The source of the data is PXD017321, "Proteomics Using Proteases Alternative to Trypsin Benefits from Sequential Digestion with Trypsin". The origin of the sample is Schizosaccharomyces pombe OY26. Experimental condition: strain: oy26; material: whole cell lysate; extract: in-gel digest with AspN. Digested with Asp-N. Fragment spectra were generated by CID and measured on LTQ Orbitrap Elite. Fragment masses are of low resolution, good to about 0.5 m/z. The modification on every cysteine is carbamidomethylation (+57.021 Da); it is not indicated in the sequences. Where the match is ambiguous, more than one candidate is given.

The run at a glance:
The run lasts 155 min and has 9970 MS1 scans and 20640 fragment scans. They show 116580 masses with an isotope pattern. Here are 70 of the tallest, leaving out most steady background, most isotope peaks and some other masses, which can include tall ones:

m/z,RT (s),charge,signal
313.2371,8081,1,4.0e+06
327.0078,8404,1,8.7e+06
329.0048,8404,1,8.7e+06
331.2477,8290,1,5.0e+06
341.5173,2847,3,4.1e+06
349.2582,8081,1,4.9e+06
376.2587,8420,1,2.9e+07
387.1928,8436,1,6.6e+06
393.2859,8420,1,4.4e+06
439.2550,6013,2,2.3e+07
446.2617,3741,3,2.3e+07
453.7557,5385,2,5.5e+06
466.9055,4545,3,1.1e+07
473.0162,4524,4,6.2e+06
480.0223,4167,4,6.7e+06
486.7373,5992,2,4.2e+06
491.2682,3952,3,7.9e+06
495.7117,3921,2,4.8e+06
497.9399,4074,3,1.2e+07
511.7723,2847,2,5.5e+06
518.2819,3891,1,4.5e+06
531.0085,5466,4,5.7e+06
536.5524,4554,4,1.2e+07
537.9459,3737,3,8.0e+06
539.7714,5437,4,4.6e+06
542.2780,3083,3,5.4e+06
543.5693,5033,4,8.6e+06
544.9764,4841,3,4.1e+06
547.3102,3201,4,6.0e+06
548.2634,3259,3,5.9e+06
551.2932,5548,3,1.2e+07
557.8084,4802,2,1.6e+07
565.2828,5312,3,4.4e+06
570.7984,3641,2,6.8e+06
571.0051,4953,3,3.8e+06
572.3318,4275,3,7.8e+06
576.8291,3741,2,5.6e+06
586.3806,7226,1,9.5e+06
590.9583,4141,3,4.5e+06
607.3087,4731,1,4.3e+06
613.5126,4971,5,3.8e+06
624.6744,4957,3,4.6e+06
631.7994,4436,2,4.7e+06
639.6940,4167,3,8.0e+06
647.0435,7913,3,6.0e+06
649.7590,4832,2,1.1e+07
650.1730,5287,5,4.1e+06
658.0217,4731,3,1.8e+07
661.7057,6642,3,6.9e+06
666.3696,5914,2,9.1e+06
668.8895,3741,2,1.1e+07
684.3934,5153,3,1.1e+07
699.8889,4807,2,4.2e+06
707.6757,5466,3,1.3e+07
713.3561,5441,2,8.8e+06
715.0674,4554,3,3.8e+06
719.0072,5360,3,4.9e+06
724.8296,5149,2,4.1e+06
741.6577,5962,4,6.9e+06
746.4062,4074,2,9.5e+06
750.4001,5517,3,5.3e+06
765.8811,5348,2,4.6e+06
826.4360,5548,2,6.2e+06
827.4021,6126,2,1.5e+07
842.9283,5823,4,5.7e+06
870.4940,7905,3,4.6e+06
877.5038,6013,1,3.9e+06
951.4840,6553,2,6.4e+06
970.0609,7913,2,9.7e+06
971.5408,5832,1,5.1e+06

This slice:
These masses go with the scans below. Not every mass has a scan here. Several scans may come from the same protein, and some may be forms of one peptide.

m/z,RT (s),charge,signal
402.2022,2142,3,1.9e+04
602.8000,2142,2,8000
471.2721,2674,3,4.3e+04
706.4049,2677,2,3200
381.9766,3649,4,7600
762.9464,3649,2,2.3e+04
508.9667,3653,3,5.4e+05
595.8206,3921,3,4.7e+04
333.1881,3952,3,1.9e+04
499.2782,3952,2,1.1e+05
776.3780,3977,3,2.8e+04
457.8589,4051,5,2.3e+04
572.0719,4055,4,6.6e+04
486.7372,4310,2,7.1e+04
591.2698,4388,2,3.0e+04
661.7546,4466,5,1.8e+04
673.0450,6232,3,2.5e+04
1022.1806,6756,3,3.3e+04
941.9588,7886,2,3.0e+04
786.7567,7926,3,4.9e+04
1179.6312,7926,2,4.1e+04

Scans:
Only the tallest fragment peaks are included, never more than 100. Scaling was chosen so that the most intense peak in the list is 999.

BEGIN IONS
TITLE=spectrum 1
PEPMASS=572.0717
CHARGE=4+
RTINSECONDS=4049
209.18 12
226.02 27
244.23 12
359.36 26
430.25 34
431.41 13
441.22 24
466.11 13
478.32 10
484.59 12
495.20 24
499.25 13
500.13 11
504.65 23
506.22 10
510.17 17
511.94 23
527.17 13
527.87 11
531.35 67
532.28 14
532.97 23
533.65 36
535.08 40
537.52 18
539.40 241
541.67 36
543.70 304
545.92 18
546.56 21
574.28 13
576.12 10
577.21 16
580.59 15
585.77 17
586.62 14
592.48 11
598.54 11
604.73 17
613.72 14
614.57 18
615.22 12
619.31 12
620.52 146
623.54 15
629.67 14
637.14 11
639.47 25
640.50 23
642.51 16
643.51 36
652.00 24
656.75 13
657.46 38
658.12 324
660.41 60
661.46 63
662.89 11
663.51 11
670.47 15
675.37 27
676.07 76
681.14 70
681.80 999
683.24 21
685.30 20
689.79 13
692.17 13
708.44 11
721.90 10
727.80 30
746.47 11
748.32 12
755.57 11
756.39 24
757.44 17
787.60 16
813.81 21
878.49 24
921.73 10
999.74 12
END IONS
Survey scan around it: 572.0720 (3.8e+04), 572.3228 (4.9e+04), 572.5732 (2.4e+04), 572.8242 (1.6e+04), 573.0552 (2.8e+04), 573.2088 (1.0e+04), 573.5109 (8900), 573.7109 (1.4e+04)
Hits:
- DKAIKRWNIRNMVETAAIR (0.99)
Peak annotations: 359.36 (y3); 430.25 (y4); 431.41 (y4 M+1); 531.35 (y5); 532.28 (y5 M+1); 539.40 (b5-NH3); 658.12 (y16+++); 660.41 (y6); 681.80 (y17+++)

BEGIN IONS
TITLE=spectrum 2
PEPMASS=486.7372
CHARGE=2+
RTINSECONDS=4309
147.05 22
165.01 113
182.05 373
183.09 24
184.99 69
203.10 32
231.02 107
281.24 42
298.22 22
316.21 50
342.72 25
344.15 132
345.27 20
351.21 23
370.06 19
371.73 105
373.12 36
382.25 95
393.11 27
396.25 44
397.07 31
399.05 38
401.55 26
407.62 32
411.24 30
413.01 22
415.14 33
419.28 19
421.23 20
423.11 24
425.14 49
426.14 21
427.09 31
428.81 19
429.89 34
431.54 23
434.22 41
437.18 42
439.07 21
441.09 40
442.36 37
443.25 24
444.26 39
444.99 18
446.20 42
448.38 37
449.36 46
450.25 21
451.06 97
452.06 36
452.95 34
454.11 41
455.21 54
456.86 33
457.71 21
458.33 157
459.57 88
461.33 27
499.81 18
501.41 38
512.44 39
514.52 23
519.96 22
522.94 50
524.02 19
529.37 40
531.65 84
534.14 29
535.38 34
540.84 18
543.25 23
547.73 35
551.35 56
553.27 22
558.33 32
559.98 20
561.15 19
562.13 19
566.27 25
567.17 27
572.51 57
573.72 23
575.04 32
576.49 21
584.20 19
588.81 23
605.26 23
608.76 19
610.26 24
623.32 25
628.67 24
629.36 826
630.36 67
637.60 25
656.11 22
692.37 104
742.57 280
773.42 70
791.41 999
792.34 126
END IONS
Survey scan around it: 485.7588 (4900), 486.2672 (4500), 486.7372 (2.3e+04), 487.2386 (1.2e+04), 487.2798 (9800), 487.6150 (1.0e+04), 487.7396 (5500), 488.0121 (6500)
Hits:
- DDIGKYVY (0.99)
Peak annotations: 182.05 (y1); 203.10 (a2); 231.02 (b2); 281.24 (y2); 316.21 (a3); 344.15 (b3); 371.73 (y6++); 444.26 (y3); 529.37 (b5); 629.36 (y5); 630.36 (y5 M+1); 692.37 (b6); 742.57 (y6); 773.42 (b7-H2O); 791.41 (b7); 792.34 (b7 M+1)

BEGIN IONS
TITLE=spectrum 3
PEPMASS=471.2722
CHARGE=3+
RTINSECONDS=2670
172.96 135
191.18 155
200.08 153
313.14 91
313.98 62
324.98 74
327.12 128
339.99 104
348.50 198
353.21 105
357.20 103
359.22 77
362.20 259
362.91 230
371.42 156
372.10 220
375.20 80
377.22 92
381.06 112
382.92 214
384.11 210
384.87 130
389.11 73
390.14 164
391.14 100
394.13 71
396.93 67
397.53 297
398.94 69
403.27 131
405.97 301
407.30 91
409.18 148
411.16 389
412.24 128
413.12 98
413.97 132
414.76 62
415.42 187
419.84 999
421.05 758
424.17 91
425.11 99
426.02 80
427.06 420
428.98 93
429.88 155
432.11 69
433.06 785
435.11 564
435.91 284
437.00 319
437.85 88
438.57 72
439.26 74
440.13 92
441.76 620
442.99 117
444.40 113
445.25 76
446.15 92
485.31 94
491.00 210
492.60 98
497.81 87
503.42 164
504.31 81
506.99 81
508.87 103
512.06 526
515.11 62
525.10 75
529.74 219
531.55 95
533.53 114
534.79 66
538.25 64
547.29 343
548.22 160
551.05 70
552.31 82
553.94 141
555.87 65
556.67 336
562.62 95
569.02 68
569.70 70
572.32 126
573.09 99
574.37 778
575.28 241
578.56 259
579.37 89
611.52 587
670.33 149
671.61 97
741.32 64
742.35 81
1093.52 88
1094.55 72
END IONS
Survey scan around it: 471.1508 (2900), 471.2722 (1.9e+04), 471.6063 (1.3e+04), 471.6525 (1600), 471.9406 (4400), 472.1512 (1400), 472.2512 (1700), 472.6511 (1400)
Hits:
- DGKRVNPAAIAKTA (0.99)
Peak annotations: 172.96 (b2); 191.18 (y2); 372.10 (y8++ or y4-H2O); 390.14 (y4); 419.84 (b8++); 428.98 (y9++); 433.06 (y13+++); 439.26 (b4-H2O); 441.76 (b13+++); 485.31 (y5-H2O); 503.42 (y5); 512.06 (b10++); 547.29 (b11++); 556.67 (y11++); 574.37 (y6); 575.28 (y6 M+1); 611.52 (b12++); 670.33 (b6); 742.35 (y8); 1093.52 (b11); 1094.55 (b11 M+1)

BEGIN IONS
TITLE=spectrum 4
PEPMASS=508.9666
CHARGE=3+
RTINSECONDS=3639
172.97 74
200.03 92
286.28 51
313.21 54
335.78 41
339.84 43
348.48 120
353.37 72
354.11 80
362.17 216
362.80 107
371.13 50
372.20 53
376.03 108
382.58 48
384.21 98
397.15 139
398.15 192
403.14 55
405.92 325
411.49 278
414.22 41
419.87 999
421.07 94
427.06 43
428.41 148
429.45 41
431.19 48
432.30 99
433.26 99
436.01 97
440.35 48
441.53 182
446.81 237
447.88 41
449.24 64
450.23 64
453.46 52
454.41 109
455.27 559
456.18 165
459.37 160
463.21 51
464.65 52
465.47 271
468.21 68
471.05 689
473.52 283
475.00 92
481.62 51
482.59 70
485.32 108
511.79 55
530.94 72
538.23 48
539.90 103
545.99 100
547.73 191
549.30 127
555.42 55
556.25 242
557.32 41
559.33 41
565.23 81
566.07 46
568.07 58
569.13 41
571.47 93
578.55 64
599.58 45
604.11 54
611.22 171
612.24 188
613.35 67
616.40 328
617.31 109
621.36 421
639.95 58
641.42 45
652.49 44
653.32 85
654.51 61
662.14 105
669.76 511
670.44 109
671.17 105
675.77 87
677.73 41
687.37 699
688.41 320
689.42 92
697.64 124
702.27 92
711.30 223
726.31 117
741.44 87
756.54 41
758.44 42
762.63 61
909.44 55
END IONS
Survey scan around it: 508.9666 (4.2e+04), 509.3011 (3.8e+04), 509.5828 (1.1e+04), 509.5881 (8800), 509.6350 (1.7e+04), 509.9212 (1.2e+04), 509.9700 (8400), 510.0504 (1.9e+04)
Against scan 3, the neutral mass is about 113.08 Da heavier. The peaks in common include scan 3's b2, b8++, b10++ and b12++. Moved by the same mass, divided by the ion's charge: that scan's y5 to 616.40 (y6 here), y6 to 687.37 (y7 here), y13+++ to 471.05 (y14+++ here).
Hits:
- DGKRVNPAAIAKTAL (0.99)
Peak annotations: 172.97 (b2); 384.21 (b7++); 414.22 (y4-H2O); 419.87 (b8++); 428.41 (y9++); 432.30 (y4); 455.27 (b9++); 471.05 (y14+++); 485.32 (y10++ or y5-H2O); 511.79 (b10++); 556.25 (b5); 557.32 (b5 M+1); 611.22 (b12++); 616.40 (y6); 617.31 (y6 M+1); 662.14 (b13++); 687.37 (y7); 688.41 (y7 M+1); 697.64 (b14++); 758.44 (y8); 909.44 (b9)

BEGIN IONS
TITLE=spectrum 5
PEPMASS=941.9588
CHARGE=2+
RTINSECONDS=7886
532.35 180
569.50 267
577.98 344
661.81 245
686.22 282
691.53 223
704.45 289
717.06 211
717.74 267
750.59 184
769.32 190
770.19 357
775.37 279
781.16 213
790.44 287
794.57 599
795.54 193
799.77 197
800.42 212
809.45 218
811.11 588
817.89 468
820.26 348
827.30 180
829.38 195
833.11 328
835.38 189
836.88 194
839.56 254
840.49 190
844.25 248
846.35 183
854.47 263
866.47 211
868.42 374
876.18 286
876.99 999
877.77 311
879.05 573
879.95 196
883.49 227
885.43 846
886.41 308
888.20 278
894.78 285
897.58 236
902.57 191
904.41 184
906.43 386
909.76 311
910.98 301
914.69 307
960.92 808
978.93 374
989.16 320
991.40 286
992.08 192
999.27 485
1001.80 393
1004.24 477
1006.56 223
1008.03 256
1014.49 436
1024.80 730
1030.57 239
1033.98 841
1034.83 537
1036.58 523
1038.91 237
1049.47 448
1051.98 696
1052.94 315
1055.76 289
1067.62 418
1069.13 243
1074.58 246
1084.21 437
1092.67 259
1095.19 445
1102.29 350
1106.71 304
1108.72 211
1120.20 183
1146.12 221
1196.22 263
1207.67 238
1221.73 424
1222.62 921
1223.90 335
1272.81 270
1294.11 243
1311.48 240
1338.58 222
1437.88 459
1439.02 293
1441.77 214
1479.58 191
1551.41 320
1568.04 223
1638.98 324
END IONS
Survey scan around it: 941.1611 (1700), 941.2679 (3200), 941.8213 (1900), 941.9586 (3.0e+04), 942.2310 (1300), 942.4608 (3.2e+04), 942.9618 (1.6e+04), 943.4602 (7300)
Hits:
- DSVIGTMIKEFSEEANL (0.40)
Peak annotations: 704.45 (b7); 809.45 (y7); 1074.58 (b10); 1221.73 (b11); 1437.88 (b13); 1439.02 (b13 M+1)

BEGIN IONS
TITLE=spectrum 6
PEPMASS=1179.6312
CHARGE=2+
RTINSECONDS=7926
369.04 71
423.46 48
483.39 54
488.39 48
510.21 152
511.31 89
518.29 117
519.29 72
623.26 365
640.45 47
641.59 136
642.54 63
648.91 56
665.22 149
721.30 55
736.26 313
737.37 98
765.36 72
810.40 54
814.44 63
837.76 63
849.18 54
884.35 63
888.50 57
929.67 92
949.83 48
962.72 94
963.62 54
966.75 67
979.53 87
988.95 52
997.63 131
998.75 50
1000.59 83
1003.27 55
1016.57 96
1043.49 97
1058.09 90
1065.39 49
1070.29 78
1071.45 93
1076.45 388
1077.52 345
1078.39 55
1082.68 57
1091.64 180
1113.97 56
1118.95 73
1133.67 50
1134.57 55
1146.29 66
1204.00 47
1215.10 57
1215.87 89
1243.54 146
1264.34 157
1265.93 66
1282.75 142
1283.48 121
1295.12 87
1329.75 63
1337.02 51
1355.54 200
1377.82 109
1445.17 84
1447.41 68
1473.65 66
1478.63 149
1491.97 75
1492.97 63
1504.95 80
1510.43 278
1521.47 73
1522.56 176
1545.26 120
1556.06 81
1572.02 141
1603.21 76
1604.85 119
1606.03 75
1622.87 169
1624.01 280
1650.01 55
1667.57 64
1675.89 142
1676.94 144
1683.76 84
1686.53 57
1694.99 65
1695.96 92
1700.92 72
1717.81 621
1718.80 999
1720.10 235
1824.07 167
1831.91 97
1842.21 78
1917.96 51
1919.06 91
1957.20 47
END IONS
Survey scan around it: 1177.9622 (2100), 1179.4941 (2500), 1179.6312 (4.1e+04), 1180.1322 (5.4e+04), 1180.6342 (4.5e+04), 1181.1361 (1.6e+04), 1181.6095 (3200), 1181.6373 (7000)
Hits:
- DVLLSIPVGSSTINLLAFNGAQE (0.90)
Peak annotations: 510.21 (b5-H2O); 518.29 (y5); 623.26 (b6-H2O); 665.22 (y6); 736.26 (y7); 737.37 (y7 M+1); 1076.45 (y10); 1282.75 (b13); 1377.82 (y13); 1604.85 (b16-H2O); 1606.03 (b16-H2O M+1); 1622.87 (b16); 1675.89 (b17-H2O); 1717.81 (y17); 1917.96 (y19)

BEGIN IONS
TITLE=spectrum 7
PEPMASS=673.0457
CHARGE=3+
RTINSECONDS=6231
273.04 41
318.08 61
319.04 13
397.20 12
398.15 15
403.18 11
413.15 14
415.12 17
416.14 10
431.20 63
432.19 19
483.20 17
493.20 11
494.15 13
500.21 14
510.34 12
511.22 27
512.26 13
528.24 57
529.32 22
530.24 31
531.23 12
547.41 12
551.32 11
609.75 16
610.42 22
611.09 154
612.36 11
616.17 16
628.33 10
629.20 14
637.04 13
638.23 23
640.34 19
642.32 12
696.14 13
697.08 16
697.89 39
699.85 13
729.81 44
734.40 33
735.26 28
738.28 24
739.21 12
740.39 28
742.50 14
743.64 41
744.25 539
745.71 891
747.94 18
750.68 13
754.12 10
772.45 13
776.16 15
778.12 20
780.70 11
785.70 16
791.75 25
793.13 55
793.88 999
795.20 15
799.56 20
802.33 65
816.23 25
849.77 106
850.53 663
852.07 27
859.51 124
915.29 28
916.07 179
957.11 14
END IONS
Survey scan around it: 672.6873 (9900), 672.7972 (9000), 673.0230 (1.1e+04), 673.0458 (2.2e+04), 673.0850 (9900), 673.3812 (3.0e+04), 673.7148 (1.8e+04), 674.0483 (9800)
Hits:
- DGQNIPIWPLLQPERKL (0.99)
Peak annotations: 528.24 (b5); 529.32 (b5 M+1); 738.28 (b7); 739.21 (b7 M+1); 745.71 (y12++); 802.33 (y13++); 859.51 (y14++)

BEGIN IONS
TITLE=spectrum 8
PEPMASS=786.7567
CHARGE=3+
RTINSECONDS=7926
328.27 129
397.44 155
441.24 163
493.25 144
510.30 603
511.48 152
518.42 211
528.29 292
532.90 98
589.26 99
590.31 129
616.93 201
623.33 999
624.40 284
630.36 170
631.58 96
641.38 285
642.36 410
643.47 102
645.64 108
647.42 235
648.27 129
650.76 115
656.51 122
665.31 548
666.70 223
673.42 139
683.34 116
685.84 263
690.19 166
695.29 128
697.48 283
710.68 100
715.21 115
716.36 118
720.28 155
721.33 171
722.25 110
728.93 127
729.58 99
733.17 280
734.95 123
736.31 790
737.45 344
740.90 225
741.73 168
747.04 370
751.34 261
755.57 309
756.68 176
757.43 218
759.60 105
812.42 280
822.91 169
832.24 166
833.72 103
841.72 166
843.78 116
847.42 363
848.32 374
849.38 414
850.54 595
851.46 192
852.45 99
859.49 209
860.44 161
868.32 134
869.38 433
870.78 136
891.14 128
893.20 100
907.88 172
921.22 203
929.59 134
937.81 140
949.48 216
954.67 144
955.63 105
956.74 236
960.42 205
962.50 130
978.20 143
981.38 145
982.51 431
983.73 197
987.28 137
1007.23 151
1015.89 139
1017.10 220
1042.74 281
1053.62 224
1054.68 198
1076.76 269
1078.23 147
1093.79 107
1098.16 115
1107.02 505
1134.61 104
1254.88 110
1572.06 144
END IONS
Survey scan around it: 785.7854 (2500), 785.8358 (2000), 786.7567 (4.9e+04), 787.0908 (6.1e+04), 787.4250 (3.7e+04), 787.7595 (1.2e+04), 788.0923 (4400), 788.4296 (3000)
Hits:
- DVLLSIPVGSSTINLLAFNGAQE (0.99)
Peak annotations: 328.27 (b3); 441.24 (b4); 510.30 (b5-H2O); 511.48 (b5-H2O M+1); 528.29 (b5); 623.33 (b6-H2O); 624.40 (b6-H2O M+1); 641.38 (b6); 642.36 (b13++); 665.31 (y6); 736.31 (y7); 737.45 (y7 M+1); 755.57 (b15++); 812.42 (b16++); 847.42 (b17++); 849.38 (y8); 921.22 (b18++); 962.50 (y9); 978.20 (b19++)

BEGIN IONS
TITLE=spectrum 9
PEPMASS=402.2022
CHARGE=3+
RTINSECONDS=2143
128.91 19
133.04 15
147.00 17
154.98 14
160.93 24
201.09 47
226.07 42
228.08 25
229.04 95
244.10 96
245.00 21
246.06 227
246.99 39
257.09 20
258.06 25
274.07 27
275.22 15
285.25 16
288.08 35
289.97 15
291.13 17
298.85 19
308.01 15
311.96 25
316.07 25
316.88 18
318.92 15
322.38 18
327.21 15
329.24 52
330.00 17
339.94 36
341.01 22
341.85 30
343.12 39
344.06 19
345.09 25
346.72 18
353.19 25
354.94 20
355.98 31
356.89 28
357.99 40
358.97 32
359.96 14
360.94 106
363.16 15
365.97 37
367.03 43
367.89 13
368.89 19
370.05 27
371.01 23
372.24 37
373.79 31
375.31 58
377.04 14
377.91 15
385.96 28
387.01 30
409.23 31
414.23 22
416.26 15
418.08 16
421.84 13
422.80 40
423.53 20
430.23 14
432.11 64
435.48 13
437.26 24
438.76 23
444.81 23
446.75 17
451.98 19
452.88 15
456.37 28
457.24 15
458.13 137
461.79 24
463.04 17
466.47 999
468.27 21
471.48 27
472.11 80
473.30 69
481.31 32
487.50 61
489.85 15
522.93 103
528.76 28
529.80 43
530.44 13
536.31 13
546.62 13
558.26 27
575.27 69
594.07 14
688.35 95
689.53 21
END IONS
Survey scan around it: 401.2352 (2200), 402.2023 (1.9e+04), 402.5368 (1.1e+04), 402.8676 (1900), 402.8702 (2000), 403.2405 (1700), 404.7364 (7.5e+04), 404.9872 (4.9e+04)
Hits:
- CINCSRAVPK (0.99)
Peak annotations: 244.10 (y2); 246.06 (a2); 274.07 (b2); 414.23 (y4); 466.47 (y8++); 472.11 (b8-H2O++); 522.93 (y9++)

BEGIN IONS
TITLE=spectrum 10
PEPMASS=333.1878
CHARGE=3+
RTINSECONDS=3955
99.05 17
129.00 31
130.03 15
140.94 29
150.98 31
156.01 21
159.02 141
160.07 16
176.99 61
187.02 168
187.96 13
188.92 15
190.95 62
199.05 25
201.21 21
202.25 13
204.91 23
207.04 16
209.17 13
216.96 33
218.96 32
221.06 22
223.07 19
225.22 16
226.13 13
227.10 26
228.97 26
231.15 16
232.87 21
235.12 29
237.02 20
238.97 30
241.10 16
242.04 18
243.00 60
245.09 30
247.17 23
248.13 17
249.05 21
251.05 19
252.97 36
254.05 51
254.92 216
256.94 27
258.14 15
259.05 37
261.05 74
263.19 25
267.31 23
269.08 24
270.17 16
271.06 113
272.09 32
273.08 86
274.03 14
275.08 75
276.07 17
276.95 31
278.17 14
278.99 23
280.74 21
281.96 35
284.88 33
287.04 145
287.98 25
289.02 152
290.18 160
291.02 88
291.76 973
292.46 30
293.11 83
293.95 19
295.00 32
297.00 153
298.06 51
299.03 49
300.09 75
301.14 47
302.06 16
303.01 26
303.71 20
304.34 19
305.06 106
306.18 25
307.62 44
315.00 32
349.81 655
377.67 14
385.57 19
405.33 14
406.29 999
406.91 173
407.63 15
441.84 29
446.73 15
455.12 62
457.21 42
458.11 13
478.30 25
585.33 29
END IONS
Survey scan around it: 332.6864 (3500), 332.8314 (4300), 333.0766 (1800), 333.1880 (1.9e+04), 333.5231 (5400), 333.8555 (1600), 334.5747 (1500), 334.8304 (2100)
Hits:
- DAIIKMGIH (0.99)
Peak annotations: 156.01 (y1); 159.02 (a2); 187.02 (b2); 269.08 (y2); 271.06 (b5++); 293.11 (y5++); 300.09 (b3); 349.81 (y6++); 406.29 (y7++); 457.21 (y4); 458.11 (y4 M+1); 585.33 (y5)

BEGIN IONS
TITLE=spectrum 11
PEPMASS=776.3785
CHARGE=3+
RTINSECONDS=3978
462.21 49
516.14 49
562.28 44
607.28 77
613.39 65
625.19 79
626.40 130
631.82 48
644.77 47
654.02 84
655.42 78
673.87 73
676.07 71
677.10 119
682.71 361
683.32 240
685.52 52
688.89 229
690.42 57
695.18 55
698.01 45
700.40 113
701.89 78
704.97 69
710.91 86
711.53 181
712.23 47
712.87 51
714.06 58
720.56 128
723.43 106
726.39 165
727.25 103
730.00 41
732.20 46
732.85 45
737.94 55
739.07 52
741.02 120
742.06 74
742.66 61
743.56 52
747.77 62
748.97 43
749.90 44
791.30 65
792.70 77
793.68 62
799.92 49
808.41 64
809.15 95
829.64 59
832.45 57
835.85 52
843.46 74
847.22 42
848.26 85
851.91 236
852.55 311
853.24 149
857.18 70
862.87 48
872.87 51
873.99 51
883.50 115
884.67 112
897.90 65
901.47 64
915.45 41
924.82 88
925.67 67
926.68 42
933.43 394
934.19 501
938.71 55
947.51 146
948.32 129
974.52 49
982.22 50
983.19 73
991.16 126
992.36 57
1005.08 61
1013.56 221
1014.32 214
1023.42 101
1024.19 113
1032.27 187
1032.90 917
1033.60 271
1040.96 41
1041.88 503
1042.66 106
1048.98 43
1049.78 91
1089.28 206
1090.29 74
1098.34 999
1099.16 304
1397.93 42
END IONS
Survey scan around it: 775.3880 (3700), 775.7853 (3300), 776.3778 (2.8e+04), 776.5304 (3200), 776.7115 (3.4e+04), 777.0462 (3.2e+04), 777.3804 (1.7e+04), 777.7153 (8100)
Hits:
- DDACYSSPAASKKAITVGASTIN (0.99)
Peak annotations: 462.21 (b4); 562.28 (y6); 625.19 (b5); 682.71 (b13-H2O++ or b13-NH3++); 712.23 (b6); 808.41 (y17++); 851.91 (y18++); 883.50 (b17++); 933.43 (y19++); 947.51 (b19++); 991.16 (b20++); 1013.56 (y20++); 1032.90 (b21-H2O++ or b21-NH3++); 1041.88 (b21++); 1089.28 (b22-H2O++); 1098.34 (b22++)

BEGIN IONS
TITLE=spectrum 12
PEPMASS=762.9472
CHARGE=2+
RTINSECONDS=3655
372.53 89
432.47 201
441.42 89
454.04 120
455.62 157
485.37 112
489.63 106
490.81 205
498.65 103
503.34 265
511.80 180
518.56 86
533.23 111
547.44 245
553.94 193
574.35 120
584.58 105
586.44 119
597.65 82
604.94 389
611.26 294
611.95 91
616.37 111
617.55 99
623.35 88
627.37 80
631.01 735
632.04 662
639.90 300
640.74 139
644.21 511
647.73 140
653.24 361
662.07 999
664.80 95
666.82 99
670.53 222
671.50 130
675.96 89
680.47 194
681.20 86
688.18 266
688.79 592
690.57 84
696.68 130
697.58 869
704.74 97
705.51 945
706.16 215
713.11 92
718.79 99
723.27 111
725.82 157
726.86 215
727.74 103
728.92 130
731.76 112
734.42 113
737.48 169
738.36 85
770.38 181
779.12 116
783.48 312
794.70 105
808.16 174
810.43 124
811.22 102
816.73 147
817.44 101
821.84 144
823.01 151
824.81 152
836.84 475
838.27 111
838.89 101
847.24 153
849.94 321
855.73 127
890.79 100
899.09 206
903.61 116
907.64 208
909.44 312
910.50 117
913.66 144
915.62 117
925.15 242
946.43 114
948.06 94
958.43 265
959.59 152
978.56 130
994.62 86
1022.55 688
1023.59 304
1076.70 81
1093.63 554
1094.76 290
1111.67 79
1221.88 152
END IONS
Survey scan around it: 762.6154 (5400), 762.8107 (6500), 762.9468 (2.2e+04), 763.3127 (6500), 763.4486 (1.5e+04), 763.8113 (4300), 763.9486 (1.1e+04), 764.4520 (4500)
Same neutral mass as scan 4, at another charge and at about the same time. Recurring here: scan 4's b9, b13++, b14++ and y6.
Hits:
- DGKRVNPAAIAKTAL (0.99)
Peak annotations: 485.37 (y5-H2O or y10++); 503.34 (y5); 616.37 (y6); 662.07 (b13++); 670.53 (b6 or y7-NH3); 697.58 (b14++); 705.51 (y14++); 909.44 (b9); 910.50 (b9 M+1); 1022.55 (b10); 1023.59 (b10 M+1); 1093.63 (b11); 1094.76 (b11 M+1)

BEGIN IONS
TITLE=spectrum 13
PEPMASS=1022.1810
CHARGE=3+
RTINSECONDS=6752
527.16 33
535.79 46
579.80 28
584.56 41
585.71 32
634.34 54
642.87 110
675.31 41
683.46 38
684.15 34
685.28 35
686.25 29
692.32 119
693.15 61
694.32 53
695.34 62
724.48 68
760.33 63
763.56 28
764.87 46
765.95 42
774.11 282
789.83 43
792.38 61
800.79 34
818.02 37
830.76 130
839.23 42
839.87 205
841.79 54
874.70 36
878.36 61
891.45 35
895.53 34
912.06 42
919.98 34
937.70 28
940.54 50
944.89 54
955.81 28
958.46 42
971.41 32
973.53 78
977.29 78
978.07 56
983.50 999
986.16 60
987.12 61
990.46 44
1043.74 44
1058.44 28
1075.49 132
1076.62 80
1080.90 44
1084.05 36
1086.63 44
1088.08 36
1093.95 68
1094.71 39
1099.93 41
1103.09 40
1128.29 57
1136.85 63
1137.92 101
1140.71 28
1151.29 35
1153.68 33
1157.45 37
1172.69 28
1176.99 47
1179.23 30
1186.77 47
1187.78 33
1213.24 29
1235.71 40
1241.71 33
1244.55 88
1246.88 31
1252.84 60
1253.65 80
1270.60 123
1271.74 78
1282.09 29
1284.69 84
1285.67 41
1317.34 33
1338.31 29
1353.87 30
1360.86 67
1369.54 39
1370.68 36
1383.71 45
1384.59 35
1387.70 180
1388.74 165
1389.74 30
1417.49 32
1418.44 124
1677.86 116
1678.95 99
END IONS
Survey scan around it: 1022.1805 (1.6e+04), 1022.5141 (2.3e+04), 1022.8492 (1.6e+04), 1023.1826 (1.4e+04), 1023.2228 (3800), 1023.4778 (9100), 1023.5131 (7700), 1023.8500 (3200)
Hits:
- DVPVDHNTPPLVVYMPNTPWTMKSNLV (0.99)
Peak annotations: 642.87 (b12++); 692.32 (b13++); 774.11 (b14++); 792.38 (y7); 839.87 (b15++); 878.36 (b8); 983.50 (b26+++); 1075.49 (y9); 1076.62 (y9 M+1); 1244.55 (b22-H2O++ or b22-NH3++); 1270.60 (y22++); 1284.69 (b12); 1285.67 (b12 M+1); 1383.71 (b13); 1384.59 (b13 M+1); 1387.70 (y12); 1388.74 (y12 M+1); 1677.86 (b15); 1678.95 (b15 M+1)

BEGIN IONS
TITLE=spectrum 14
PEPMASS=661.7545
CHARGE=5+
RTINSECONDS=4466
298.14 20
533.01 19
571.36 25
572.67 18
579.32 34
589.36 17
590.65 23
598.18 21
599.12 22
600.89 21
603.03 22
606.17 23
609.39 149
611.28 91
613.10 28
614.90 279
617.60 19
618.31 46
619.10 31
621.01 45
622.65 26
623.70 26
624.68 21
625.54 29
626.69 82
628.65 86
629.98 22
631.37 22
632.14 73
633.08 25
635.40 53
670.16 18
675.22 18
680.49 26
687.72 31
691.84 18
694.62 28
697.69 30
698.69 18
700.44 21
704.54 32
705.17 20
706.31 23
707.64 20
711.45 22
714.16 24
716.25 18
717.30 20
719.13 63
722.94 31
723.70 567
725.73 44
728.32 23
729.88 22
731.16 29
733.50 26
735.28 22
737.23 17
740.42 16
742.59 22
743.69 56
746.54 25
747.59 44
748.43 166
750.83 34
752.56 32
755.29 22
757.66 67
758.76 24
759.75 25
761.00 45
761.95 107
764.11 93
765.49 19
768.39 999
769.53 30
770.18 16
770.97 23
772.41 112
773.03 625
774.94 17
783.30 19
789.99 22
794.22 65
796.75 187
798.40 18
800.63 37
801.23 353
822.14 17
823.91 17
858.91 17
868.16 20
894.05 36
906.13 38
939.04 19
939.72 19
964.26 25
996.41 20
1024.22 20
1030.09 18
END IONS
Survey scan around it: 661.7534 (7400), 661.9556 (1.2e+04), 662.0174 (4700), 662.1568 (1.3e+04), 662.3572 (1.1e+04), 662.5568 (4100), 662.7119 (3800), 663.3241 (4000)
Hits: no confident match

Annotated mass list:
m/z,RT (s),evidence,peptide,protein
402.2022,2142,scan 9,CINCSRAVPK,rps2601 (or a close relative)
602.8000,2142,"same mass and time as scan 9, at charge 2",CINCSRAVPK,rps2601 (or a close relative)
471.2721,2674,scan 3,DGKRVNPAAIAKTA,rps2601
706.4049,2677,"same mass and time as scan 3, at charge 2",DGKRVNPAAIAKTA,rps2601
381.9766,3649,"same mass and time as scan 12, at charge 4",DGKRVNPAAIAKTAL,rps2601
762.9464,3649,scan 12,DGKRVNPAAIAKTAL,rps2601
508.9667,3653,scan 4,DGKRVNPAAIAKTAL,rps2601
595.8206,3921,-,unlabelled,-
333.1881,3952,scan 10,DAIIKMGIH,isp6
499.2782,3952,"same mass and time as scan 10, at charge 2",DAIIKMGIH,isp6
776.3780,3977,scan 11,DDACYSSPAASKKAITVGASTIN,isp6
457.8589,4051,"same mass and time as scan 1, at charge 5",DKAIKRWNIRNMVETAAIR,rps2601
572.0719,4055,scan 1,DKAIKRWNIRNMVETAAIR,rps2601
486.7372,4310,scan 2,DDIGKYVY,isp6
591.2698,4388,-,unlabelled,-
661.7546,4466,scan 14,unlabelled,-
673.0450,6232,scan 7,DGQNIPIWPLLQPERKL,plb2
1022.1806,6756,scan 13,DVPVDHNTPPLVVYMPNTPWTMKSNLV,plb2
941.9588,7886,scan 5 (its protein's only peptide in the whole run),DSVIGTMIKEFSEEANL (only a guess),"tnr3, if the peptide is right (rests on one peptide)"
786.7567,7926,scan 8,DVLLSIPVGSSTINLLAFNGAQE,isp6
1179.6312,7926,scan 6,DVLLSIPVGSSTINLLAFNGAQE,isp6

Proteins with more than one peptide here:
- Scans 1, 3, 4, 9 and 12: 4 peptides of Small ribosomal subunit protein eS26A (rps2601, Q9UT56). These scans cover residues 23-51 and 106-120 of its 120 residues. 1 of the peptides could also come from a close relative.
- Scans 2, 6, 8, 10 and 11: 4 peptides of Sexual differentiation process putative subtilase-type proteinase isp6 (isp6, P40903). These scans cover residues 200-207, 347-369 and 436-467 of its 467 residues.
- Scans 7 and 13: 2 peptides of Probable lysophospholipase 2 (plb2, Q9UTH5). These scans cover residues 415-431 and 506-532 of its 644 residues.